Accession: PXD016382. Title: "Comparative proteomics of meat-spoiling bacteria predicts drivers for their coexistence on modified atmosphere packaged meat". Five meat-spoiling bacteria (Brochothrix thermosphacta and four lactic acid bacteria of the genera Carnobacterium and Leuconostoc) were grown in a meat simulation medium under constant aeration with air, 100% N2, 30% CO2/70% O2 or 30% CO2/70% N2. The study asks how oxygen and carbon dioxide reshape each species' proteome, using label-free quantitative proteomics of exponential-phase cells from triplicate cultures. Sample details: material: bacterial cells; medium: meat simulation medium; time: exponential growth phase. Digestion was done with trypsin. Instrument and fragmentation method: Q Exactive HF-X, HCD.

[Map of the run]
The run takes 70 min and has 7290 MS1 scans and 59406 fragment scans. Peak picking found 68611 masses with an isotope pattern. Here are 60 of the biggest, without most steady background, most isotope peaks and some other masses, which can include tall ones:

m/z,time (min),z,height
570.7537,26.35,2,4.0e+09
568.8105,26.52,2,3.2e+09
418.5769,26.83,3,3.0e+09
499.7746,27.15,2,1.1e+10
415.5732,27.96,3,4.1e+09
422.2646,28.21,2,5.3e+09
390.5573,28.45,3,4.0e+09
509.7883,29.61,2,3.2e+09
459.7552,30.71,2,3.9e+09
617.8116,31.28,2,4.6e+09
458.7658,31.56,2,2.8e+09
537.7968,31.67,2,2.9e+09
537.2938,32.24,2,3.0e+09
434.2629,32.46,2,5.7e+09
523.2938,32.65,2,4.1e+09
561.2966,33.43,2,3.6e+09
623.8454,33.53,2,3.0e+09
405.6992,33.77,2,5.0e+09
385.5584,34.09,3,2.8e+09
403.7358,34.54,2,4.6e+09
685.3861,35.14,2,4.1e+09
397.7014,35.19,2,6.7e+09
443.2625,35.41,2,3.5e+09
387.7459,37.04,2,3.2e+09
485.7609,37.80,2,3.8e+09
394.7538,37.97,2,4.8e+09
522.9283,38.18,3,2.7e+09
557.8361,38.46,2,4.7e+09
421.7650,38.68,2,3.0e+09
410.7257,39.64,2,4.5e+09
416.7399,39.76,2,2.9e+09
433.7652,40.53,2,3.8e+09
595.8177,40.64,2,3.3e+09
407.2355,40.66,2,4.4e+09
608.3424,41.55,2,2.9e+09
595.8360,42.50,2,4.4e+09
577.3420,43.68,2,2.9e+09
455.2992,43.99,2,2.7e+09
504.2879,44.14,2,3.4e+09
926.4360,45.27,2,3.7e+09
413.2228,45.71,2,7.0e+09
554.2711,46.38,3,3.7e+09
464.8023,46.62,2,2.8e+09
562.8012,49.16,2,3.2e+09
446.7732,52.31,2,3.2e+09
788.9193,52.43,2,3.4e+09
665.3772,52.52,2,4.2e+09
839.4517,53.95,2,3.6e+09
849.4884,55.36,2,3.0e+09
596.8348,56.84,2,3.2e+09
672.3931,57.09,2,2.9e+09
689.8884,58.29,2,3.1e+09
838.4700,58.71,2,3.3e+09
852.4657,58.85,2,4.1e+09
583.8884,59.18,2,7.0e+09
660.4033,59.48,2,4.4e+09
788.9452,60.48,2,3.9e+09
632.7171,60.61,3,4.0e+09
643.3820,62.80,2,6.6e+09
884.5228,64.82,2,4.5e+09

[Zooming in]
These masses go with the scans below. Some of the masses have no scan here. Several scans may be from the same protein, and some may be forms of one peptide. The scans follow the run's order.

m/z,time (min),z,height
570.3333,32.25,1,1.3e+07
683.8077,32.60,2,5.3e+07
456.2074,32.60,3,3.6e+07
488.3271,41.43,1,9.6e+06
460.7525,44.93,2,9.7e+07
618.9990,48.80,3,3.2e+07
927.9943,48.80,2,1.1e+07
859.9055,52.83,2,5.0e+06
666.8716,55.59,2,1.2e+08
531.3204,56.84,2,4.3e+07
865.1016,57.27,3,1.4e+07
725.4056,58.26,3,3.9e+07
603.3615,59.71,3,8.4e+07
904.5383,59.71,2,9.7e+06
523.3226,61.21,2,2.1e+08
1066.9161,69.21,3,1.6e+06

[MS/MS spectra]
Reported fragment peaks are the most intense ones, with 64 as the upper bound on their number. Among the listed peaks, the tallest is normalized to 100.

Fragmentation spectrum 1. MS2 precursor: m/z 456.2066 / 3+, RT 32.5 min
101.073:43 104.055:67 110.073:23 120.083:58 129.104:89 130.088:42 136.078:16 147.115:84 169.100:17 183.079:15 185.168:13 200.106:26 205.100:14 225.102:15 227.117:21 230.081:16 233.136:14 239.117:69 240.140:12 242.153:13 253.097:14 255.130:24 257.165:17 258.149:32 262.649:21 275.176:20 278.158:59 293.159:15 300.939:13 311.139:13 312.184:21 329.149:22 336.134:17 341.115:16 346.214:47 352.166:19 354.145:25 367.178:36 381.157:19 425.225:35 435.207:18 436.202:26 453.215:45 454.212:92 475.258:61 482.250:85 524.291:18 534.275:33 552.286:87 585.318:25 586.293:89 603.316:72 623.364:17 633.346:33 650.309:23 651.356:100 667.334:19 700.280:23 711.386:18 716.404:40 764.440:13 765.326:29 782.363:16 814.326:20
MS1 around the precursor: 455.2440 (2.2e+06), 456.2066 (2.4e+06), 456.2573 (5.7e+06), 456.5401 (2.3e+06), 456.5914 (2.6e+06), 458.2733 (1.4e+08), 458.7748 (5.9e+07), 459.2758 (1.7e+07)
ID: THQSMDNAGFMK, 99%
Protein: Acetolactate synthase AlsS (CNY62_11360, A0A1D2LI52)
Assigned peaks: {"Imm-Q": 101.073, "Imm-M": 104.055, "Imm-H": 110.073, "Imm-F": 120.083, "y1-H2O": 129.104, "y1-NH3": 130.088, "y1": 147.115, "b2": 239.117, "y2": 278.158, "b3": 367.178, "y3": 425.225, "b4-H2O": 436.202, "b4": 454.212, "y4": 482.250, "y6-NH3": 650.309, "y6": 667.334, "b6": 700.280, "y7": 782.363, "b7": 814.326}

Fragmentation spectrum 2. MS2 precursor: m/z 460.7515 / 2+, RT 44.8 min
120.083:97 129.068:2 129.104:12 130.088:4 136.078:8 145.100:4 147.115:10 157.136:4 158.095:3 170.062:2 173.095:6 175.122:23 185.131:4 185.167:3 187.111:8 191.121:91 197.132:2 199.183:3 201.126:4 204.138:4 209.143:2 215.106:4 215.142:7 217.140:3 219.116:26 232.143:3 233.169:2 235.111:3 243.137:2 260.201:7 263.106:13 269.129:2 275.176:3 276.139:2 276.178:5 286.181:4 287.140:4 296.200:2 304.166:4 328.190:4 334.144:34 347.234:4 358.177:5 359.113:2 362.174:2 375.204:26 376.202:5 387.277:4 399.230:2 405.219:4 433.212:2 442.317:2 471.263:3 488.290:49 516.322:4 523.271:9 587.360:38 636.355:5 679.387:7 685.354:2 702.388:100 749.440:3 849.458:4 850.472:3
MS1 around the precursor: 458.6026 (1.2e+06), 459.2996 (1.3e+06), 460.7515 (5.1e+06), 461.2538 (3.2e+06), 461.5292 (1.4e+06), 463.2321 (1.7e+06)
ID: AFDVLAER, 99%
Protein: Acetolactate synthase AlsS (CNY62_11360, A0A1D2LI52)
Assigned peaks: {"Imm-F": 120.083, "internal LA-CO": 157.136, "y1-NH3": 158.095, "y1": 175.122, "internal LA": 185.131, "internal DV-CO": 187.111, "a2": 191.121, "internal DV": 215.106, "b2": 219.116, "internal FD-CO": 235.111, "internal FD": 263.106, "y2-NH3": 287.140, "y2": 304.166, "internal DVL": 328.190, "b3": 334.144, "y3-NH3": 358.177, "internal FDV": 362.174, "y3": 375.204, "internal DVLA": 399.230, "a4": 405.219, "b4": 433.212, "y4-NH3": 471.263, "y4": 488.290, "y5": 587.360, "y6-NH3": 685.354, "y6": 702.388, "y7": 849.458}
Likely co-fragmented peptide: TALIFGGSR, charge 2, m/z 461.27; its peaks: b2 173.095, b3 286.181, y4 376.202, y5 523.271, y6 636.355, y7 749.440

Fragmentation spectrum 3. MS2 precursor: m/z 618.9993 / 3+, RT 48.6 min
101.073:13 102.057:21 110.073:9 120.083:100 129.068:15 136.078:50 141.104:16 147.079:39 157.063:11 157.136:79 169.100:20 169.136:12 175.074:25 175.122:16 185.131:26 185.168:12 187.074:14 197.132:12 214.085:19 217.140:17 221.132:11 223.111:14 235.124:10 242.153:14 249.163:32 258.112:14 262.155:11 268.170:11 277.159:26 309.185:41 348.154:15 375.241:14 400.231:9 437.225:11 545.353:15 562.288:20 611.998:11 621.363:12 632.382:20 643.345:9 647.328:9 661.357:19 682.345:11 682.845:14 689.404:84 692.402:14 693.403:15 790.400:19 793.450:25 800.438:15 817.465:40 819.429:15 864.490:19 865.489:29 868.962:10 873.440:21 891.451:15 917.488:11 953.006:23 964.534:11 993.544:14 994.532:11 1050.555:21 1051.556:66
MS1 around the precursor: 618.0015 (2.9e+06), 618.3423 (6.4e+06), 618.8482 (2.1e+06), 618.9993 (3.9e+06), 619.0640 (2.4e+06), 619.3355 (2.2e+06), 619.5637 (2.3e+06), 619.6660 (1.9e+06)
ID: HPMPVVETFQGSGIISR, 99%
Protein: Acetolactate synthase AlsS (CNY62_11360, A0A1D2LI52)
Assigned peaks: {"Imm-Q": 101.073, "Imm-E": 102.057, "Imm-H": 110.073, "Imm-F": 120.083, "y1": 175.122, "b2": 235.124, "y2": 262.155, "b3-H2O": 348.154, "y3": 375.241, "y8-H2O++": 400.231, "b8-H2O++": 437.225, "y5": 545.353, "b5": 562.288, "y6": 632.382, "b6-H2O": 643.345, "b6": 661.357, "y7": 689.404, "b7": 790.400, "y8-NH3": 800.438, "y8": 817.465, "b8-H2O": 873.440, "b8": 891.451, "y9": 964.534}

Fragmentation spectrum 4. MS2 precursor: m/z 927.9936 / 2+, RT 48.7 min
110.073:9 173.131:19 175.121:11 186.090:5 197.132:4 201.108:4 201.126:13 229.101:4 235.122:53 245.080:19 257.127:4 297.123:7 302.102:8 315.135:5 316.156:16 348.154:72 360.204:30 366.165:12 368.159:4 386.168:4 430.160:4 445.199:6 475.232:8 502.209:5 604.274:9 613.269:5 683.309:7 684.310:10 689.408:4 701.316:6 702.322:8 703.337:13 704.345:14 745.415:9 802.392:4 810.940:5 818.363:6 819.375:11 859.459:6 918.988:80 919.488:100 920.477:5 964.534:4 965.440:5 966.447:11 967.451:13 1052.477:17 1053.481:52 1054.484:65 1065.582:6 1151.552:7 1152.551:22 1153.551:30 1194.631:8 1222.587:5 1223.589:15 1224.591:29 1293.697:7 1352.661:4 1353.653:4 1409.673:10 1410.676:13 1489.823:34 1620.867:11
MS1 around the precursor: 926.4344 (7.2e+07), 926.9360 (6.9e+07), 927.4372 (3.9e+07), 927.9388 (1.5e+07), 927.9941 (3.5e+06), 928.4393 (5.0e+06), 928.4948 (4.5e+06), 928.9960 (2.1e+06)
The same neutral mass as scan 3, in a different charge state and at about the same time. Recurring here: scan 3's b2, y1, y7 and y9.
ID: HPMPVVETFQGSGIISR, 99%
Protein: Acetolactate synthase AlsS (CNY62_11360, A0A1D2LI52)
Assigned peaks: {"Imm-H": 110.073, "y1": 175.121, "b2": 235.122, "b3-H2O": 348.154, "b3": 366.165, "y7": 689.408, "y14++": 745.415, "y15++": 810.940, "y16++": 859.459, "prec-H2O++": 918.988, "prec-NH3++": 919.488, "y9": 964.534, "y10": 1065.582, "y11": 1194.631, "y12": 1293.697, "y14": 1489.823, "y15": 1620.867}
Likely co-fragmented peptide: SLDEGQAVSFDVEDGQR, charge 2, m/z 926.43; its peaks: b2 201.126, b3 316.156, y3 360.204, b4 445.199, y4 475.232, y5 604.274, b7 701.316, y8 965.440, y9 1052.477, y10 1151.552, y11 1222.587

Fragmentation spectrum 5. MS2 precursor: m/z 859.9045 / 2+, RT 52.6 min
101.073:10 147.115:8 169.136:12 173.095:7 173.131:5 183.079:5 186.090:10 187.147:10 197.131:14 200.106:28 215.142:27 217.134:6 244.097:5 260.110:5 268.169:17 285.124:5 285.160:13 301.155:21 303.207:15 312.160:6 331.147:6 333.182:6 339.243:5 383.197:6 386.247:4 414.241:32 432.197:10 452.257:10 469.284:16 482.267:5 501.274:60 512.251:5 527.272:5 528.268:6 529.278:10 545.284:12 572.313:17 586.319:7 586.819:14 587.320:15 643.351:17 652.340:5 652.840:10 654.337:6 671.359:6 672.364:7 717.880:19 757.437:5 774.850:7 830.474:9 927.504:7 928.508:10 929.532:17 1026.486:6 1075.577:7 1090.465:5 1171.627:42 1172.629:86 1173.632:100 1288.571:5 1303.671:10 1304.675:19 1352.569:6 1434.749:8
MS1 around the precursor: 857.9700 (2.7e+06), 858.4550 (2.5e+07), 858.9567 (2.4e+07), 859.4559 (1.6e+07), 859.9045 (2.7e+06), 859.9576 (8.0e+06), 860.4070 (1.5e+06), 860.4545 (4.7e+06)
ID: LGPVDFAM(ox)YAESM(ox)GAK, 90%
Protein: Acetolactate synthase AlsS (CNY62_11360, A0A1D2LI52)
Assigned peaks: {"y1": 147.115, "b3": 268.169, "b5": 482.267, "y14++": 774.850, "y10": 1090.465, "y12-CH4SO": 1288.571, "y12": 1352.569}
Likely co-fragmented peptide: LTAQMPFGNIAAPAGEK, charge 2, m/z 858.46; its peaks: b2 215.142, y3 333.182, b4 414.241, y5 501.274, b5 545.284, y6 572.313, y7 643.351, y10 927.504, y12 1171.627

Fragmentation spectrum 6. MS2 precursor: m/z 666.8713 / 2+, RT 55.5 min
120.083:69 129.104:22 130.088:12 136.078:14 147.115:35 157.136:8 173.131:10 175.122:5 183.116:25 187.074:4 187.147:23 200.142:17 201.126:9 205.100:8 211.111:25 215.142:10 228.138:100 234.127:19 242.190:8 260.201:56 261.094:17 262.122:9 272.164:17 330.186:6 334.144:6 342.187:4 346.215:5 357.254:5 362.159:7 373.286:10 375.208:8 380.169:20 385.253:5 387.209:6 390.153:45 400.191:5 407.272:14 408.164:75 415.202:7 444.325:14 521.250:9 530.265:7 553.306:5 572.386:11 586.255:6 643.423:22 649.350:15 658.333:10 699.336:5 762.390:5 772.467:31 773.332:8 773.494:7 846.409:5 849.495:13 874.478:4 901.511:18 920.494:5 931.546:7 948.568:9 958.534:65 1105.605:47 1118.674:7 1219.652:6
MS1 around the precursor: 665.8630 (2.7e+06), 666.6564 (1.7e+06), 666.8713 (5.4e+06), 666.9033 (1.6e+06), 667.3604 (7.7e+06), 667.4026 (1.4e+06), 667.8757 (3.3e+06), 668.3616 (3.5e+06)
ID: LNFGEEAQAILK, 99%
Protein: Acetolactate synthase AlsS (CNY62_11360, A0A1D2LI52)
Assigned peaks: {"Imm-F": 120.083, "y1-H2O": 129.104, "y1-NH3": 130.088, "y1": 147.115, "internal GE": 187.074, "a2": 200.142, "internal FG": 205.100, "b2-NH3": 211.111, "b2": 228.138, "internal NF-CO": 234.127, "y2-H2O": 242.190, "y2": 260.201, "internal NF": 262.122, "internal FGE": 334.144, "y3": 373.286, "b3": 375.208, "internal EAQA": 400.191, "b4-NH3": 415.202, "y4": 444.325, "y10++": 553.306, "y5": 572.386, "y6": 643.423, "y7": 772.467, "y8": 901.511, "y9": 958.534, "y10": 1105.605, "y11": 1219.652}

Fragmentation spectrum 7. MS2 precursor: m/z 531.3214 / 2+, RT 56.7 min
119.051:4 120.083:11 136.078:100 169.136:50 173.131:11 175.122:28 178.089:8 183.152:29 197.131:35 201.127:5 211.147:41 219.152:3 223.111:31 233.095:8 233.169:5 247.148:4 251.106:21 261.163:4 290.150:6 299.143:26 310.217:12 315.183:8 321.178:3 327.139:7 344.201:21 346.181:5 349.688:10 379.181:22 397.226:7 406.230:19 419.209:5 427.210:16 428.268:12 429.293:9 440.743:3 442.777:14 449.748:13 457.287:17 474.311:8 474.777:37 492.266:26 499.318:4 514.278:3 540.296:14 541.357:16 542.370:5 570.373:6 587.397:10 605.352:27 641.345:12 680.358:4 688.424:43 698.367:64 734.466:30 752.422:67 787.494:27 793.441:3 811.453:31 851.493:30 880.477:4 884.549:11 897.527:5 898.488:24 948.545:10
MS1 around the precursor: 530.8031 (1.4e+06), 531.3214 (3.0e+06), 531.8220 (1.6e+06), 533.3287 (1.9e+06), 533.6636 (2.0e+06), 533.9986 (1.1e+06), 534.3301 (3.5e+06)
ID: LPVFLLGM(ox)R, 99%
Protein: Acetolactate synthase AlsS (CNY62_11360, A0A1D2LI52)
Assigned peaks: {"Imm-F": 120.083, "y1": 175.122, "a2": 183.152, "b2": 211.147, "b3": 310.217, "y3-CH4SO": 315.183, "internal PVF": 344.201, "y3": 379.181, "y4-CH4SO": 428.268, "a4": 429.293, "y8-CH4SO++": 442.777, "b4": 457.287, "y8++": 474.777, "y4": 492.266, "prec-CH4SO++": 499.318, "y5-CH4SO": 541.357, "b5": 570.373, "y5": 605.352, "y6-CH4SO": 688.424, "y6": 752.422, "y7-CH4SO": 787.494, "y7": 851.493, "y8-CH4SO": 884.549, "y8": 948.545}

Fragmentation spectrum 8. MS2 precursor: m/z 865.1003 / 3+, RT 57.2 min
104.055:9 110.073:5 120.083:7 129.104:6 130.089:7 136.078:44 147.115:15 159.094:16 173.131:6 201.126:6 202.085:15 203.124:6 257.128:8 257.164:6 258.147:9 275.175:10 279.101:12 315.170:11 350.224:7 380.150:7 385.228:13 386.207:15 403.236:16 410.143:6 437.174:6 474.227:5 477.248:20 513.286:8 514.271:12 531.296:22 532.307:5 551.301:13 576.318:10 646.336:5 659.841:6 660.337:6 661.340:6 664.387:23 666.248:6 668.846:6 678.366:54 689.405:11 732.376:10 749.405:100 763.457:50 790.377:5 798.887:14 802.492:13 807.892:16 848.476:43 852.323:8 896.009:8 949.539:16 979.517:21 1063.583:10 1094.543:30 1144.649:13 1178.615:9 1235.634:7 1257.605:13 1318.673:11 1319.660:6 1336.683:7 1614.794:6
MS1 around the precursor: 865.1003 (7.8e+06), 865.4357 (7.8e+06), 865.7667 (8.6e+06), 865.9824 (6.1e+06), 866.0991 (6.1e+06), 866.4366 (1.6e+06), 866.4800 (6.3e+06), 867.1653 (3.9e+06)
ID: SNLVHLVWNDGTYDMVAFQQQK, 99%
Protein: Acetolactate synthase AlsS (CNY62_11360, A0A1D2LI52)
Assigned peaks: {"Imm-M": 104.055, "Imm-H": 110.073, "Imm-F": 120.083, "y1-H2O": 129.104, "y1-NH3": 130.089, "Imm-Y": 136.078, "y1": 147.115, "Imm-W": 159.094, "b2": 202.085, "internal QQ": 257.128, "y2-H2O": 257.164, "y2-NH3": 258.147, "y2": 275.175, "internal YD": 279.101, "b3": 315.170, "internal LVH": 350.224, "internal TYD": 380.150, "y3-H2O": 385.228, "y3-NH3": 386.207, "y3": 403.236, "internal YDM": 410.143, "internal DGTY": 437.174, "y4-H2O": 513.286, "y4-NH3": 514.271, "y4": 531.296, "b5": 551.301, "b12-H2O++": 659.841, "b12-NH3++": 660.337, "y5-NH3": 661.340, "b6": 664.387, "b12++": 668.846, "y5": 678.366, "y6-NH3": 732.376, "y6": 749.405, "b7": 763.457, "b14-H2O++": 798.887, "b14++": 807.892, "y7": 848.476, "b8": 949.539, "y8": 979.517, "b9": 1063.583, "y9": 1094.543, "b10": 1178.615, "b11": 1235.634, "y10": 1257.605, "b12-H2O": 1318.673, "b12-NH3": 1319.660, "b12": 1336.683}
Likely co-fragmented peptide: LSASDIDQVILVGGSTR, charge 2, m/z 865.98; its peaks: b2 201.126, b5 474.227, y5 477.248, y6 576.318, y7 689.405, y8 802.492, y11 1144.649

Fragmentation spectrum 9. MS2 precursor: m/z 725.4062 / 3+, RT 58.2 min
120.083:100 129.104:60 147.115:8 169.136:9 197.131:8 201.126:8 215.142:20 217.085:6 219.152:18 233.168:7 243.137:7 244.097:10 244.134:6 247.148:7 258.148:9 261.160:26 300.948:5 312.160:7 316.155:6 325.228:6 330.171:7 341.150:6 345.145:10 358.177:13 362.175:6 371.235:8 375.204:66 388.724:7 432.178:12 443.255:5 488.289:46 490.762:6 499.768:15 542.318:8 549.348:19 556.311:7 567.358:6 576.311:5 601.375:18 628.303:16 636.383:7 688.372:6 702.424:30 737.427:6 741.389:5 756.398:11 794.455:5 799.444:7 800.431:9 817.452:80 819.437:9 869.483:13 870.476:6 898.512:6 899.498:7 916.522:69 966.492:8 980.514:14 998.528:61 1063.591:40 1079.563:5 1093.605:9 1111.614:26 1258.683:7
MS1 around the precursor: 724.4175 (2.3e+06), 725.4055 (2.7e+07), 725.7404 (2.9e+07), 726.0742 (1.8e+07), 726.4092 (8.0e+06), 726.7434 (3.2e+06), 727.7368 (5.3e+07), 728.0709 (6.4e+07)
ID: EIKPVSTGADLFVDTLINNK, 99%
Protein: Acetolactate synthase AlsS (CNY62_11360, A0A1D2LI52)
Assigned peaks: {"Imm-F": 120.083, "y1-H2O": 129.104, "y1": 147.115, "internal PV-CO": 169.136, "internal PV": 197.131, "a2": 215.142, "internal DT": 217.085, "internal FV-CO": 219.152, "b2": 243.137, "internal GAD": 244.097, "y2-NH3": 244.134, "internal FV": 247.148, "y2": 261.160, "internal DTL-H2O": 312.160, "internal VDT": 316.155, "internal KPV": 325.228, "internal DTL": 330.171, "internal TGAD": 345.145, "y3-NH3": 358.177, "internal FVD": 362.175, "b3": 371.235, "y3": 375.204, "internal DTLI": 443.255, "y4": 488.289, "b10-H2O++": 490.762, "b10++": 499.768, "b5-H2O": 549.348, "b11++": 556.311, "b5": 567.358, "y5": 601.375, "b6-H2O": 636.383, "y6": 702.424, "b7-H2O": 737.427, "b8-H2O": 794.455, "y7-H2O": 799.444, "y7-NH3": 800.431, "y7": 817.452, "y8-H2O": 898.512, "y8-NH3": 899.498, "y8": 916.522, "b10-H2O": 980.514, "b10": 998.528, "y9": 1063.591, "b11-H2O": 1093.605, "b11": 1111.614, "b12": 1258.683}

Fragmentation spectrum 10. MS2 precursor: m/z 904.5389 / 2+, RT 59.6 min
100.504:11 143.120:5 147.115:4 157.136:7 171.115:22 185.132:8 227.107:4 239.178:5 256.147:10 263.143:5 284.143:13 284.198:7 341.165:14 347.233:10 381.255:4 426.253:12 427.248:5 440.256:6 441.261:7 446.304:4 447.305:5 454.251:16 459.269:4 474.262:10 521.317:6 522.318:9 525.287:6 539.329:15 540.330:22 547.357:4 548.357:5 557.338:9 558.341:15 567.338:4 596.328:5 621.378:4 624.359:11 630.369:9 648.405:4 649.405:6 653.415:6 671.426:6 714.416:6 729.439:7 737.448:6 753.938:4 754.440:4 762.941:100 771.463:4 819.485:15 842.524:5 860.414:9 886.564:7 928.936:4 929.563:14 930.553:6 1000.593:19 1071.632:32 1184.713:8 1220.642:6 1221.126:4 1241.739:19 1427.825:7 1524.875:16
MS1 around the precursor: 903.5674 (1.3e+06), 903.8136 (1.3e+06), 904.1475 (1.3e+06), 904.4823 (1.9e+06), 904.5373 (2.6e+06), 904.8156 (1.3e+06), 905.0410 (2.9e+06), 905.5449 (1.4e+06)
ID: VALPWGIAASLVRPTEK, 99%
Protein: Acetolactate synthase AlsS (CNY62_11360, A0A1D2LI52)
Assigned peaks: {"a2": 143.120, "y1": 147.115, "internal AL-CO": 157.136, "b2": 171.115, "internal AL": 185.132, "internal PW-CO": 256.147, "internal PW": 284.143, "b3": 284.198, "internal PWG": 341.165, "b4": 381.255, "internal LPWG": 454.251, "y4": 474.262, "internal PWGIA": 525.287, "b5": 567.338, "internal PWGIAA": 596.328, "y12++": 621.378, "b6": 624.359, "y5": 630.369, "y13++": 714.416, "y6": 729.439, "b7": 737.448, "y14-H2O++": 753.938, "y14-H2O++ 13C": 754.440, "y14++": 762.941, "y15++": 819.485, "y7": 842.524, "y8": 929.563, "y9": 1000.593, "y10": 1071.632, "y11": 1184.713, "y12": 1241.739, "y13": 1427.825, "y14": 1524.875}

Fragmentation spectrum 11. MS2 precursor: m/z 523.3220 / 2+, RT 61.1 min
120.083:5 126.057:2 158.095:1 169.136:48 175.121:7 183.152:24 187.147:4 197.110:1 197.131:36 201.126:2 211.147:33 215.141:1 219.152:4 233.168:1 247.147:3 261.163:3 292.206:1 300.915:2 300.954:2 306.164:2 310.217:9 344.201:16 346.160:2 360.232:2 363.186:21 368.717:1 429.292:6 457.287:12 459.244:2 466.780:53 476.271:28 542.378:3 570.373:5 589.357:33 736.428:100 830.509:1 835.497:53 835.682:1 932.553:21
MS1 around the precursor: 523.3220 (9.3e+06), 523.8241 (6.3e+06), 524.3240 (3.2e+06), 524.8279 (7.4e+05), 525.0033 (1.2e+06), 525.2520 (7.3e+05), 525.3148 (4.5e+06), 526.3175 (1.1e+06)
Against scan 7, the neutral mass is about 16.00 Da lighter. The peaks in common include that scan's b2, b3, b4, b5 and y1. Shifted by that mass: scan 7's y3 to 363.186, y4 to 476.271, y5 to 589.357, y6 to 736.428, y7 to 835.497.
ID: LPVFLLGMR, 99%
Protein: Acetolactate synthase AlsS (CNY62_11360, A0A1D2LI52)
Assigned peaks: {"Imm-F": 120.083, "y1-NH3": 158.095, "internal PV-CO": 169.136, "y1": 175.121, "a2": 183.152, "internal PV": 197.131, "b2": 211.147, "internal VF-CO": 219.152, "internal FL-CO": 233.168, "internal VF": 247.147, "internal FL": 261.163, "b3-H2O": 292.206, "y2": 306.164, "b3": 310.217, "internal PVF": 344.201, "y3-NH3": 346.160, "internal VFL": 360.232, "y3": 363.186, "y6++": 368.717, "a4": 429.292, "b4": 457.287, "y4-NH3": 459.244, "y8++": 466.780, "y4": 476.271, "a5": 542.378, "b5": 570.373, "y5": 589.357, "y6": 736.428, "y7": 835.497, "y8": 932.553}

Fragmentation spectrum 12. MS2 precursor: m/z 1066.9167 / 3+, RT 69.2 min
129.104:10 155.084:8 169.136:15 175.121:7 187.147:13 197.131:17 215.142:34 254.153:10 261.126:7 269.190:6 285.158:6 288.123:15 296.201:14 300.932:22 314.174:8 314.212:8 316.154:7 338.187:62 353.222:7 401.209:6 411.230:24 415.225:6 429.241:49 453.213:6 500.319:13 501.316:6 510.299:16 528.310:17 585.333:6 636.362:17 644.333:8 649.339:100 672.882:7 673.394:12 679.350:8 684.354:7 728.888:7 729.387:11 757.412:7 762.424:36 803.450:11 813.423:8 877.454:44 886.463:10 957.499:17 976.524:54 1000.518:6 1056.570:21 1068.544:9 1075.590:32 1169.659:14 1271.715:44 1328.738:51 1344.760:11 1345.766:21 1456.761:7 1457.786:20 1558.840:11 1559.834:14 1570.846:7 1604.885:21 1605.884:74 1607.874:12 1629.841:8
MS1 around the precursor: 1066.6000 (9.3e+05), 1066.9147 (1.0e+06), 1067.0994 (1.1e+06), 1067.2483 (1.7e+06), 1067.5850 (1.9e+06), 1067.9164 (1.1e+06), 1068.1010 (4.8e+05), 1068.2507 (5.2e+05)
ID: VDKVSDLEAVLSEALATEGPVVVDIPVDYR, 99%
Protein: Acetolactate synthase AlsS (CNY62_11360, A0A1D2LI52)
Assigned peaks: {"internal GP": 155.084, "internal PV-CO": 169.136, "y1": 175.121, "internal PV": 197.131, "internal GPV": 254.153, "internal SEA": 288.123, "internal PVV": 296.201, "internal LEA": 314.174, "internal SDL": 316.154, "y2": 338.187, "internal GPVV": 353.222, "internal LSEA": 401.209, "internal VSDL": 415.225, "y3": 453.213, "internal PVVVD": 510.299, "b11++": 585.333, "y11++": 636.362, "b6": 644.333, "y5": 649.339, "b14++": 728.888, "y13++": 729.387, "b7": 757.412, "y6": 762.424, "y7": 877.454, "b8": 886.463, "b9": 957.499, "y8": 976.524, "b10": 1056.570, "y9": 1075.590, "b11": 1169.659, "y11": 1271.715, "y12": 1328.738, "b14": 1456.761, "y13": 1457.786, "y14": 1558.840, "y14 13C": 1559.834}
Likely co-fragmented peptide: TLVDVPYPLDISISEIMVK, charge 2, m/z 1066.60; its peaks: b2 215.142, b3 314.212, b4 429.241, b5 528.310, y12 1344.760, y14 1604.885

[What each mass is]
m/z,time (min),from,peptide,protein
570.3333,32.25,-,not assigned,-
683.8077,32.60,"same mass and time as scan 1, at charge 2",THQSMDNAGFMK,Acetolactate synthase AlsS (A0A1D2LI52)
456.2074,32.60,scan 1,THQSMDNAGFMK,Acetolactate synthase AlsS (A0A1D2LI52)
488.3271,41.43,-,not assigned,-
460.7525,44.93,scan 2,AFDVLAER,Acetolactate synthase AlsS (A0A1D2LI52)
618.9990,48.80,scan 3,HPMPVVETFQGSGIISR,Acetolactate synthase AlsS (A0A1D2LI52)
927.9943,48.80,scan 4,HPMPVVETFQGSGIISR,Acetolactate synthase AlsS (A0A1D2LI52)
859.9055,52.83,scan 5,LGPVDFAM(ox)YAESM(ox)GAK,Acetolactate synthase AlsS (A0A1D2LI52)
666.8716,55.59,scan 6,LNFGEEAQAILK,Acetolactate synthase AlsS (A0A1D2LI52)
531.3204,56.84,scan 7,LPVFLLGM(ox)R,Acetolactate synthase AlsS (A0A1D2LI52)
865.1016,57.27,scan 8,SNLVHLVWNDGTYDMVAFQQQK,Acetolactate synthase AlsS (A0A1D2LI52)
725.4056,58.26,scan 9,EIKPVSTGADLFVDTLINNK,Acetolactate synthase AlsS (A0A1D2LI52)
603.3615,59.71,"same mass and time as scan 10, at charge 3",VALPWGIAASLVRPTEK,Acetolactate synthase AlsS (A0A1D2LI52)
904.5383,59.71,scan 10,VALPWGIAASLVRPTEK,Acetolactate synthase AlsS (A0A1D2LI52)
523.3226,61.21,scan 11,LPVFLLGMR,Acetolactate synthase AlsS (A0A1D2LI52)
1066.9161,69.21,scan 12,VDKVSDLEAVLSEALATEGPVVVDIPVDYR,Acetolactate synthase AlsS (A0A1D2LI52)

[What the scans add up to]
- Scans 1, 2, 3, 4, 5, 6, 7, 8, 9, 10, 11 and 12: 10 peptides of Acetolactate synthase AlsS (CNY62_11360, A0A1D2LI52). These scans cover residues 7-26, 41-48, 119-130, 211-219, 236-252, 341-352, 427-443, 468-489, 499-514 and 518-547 of its 562 residues.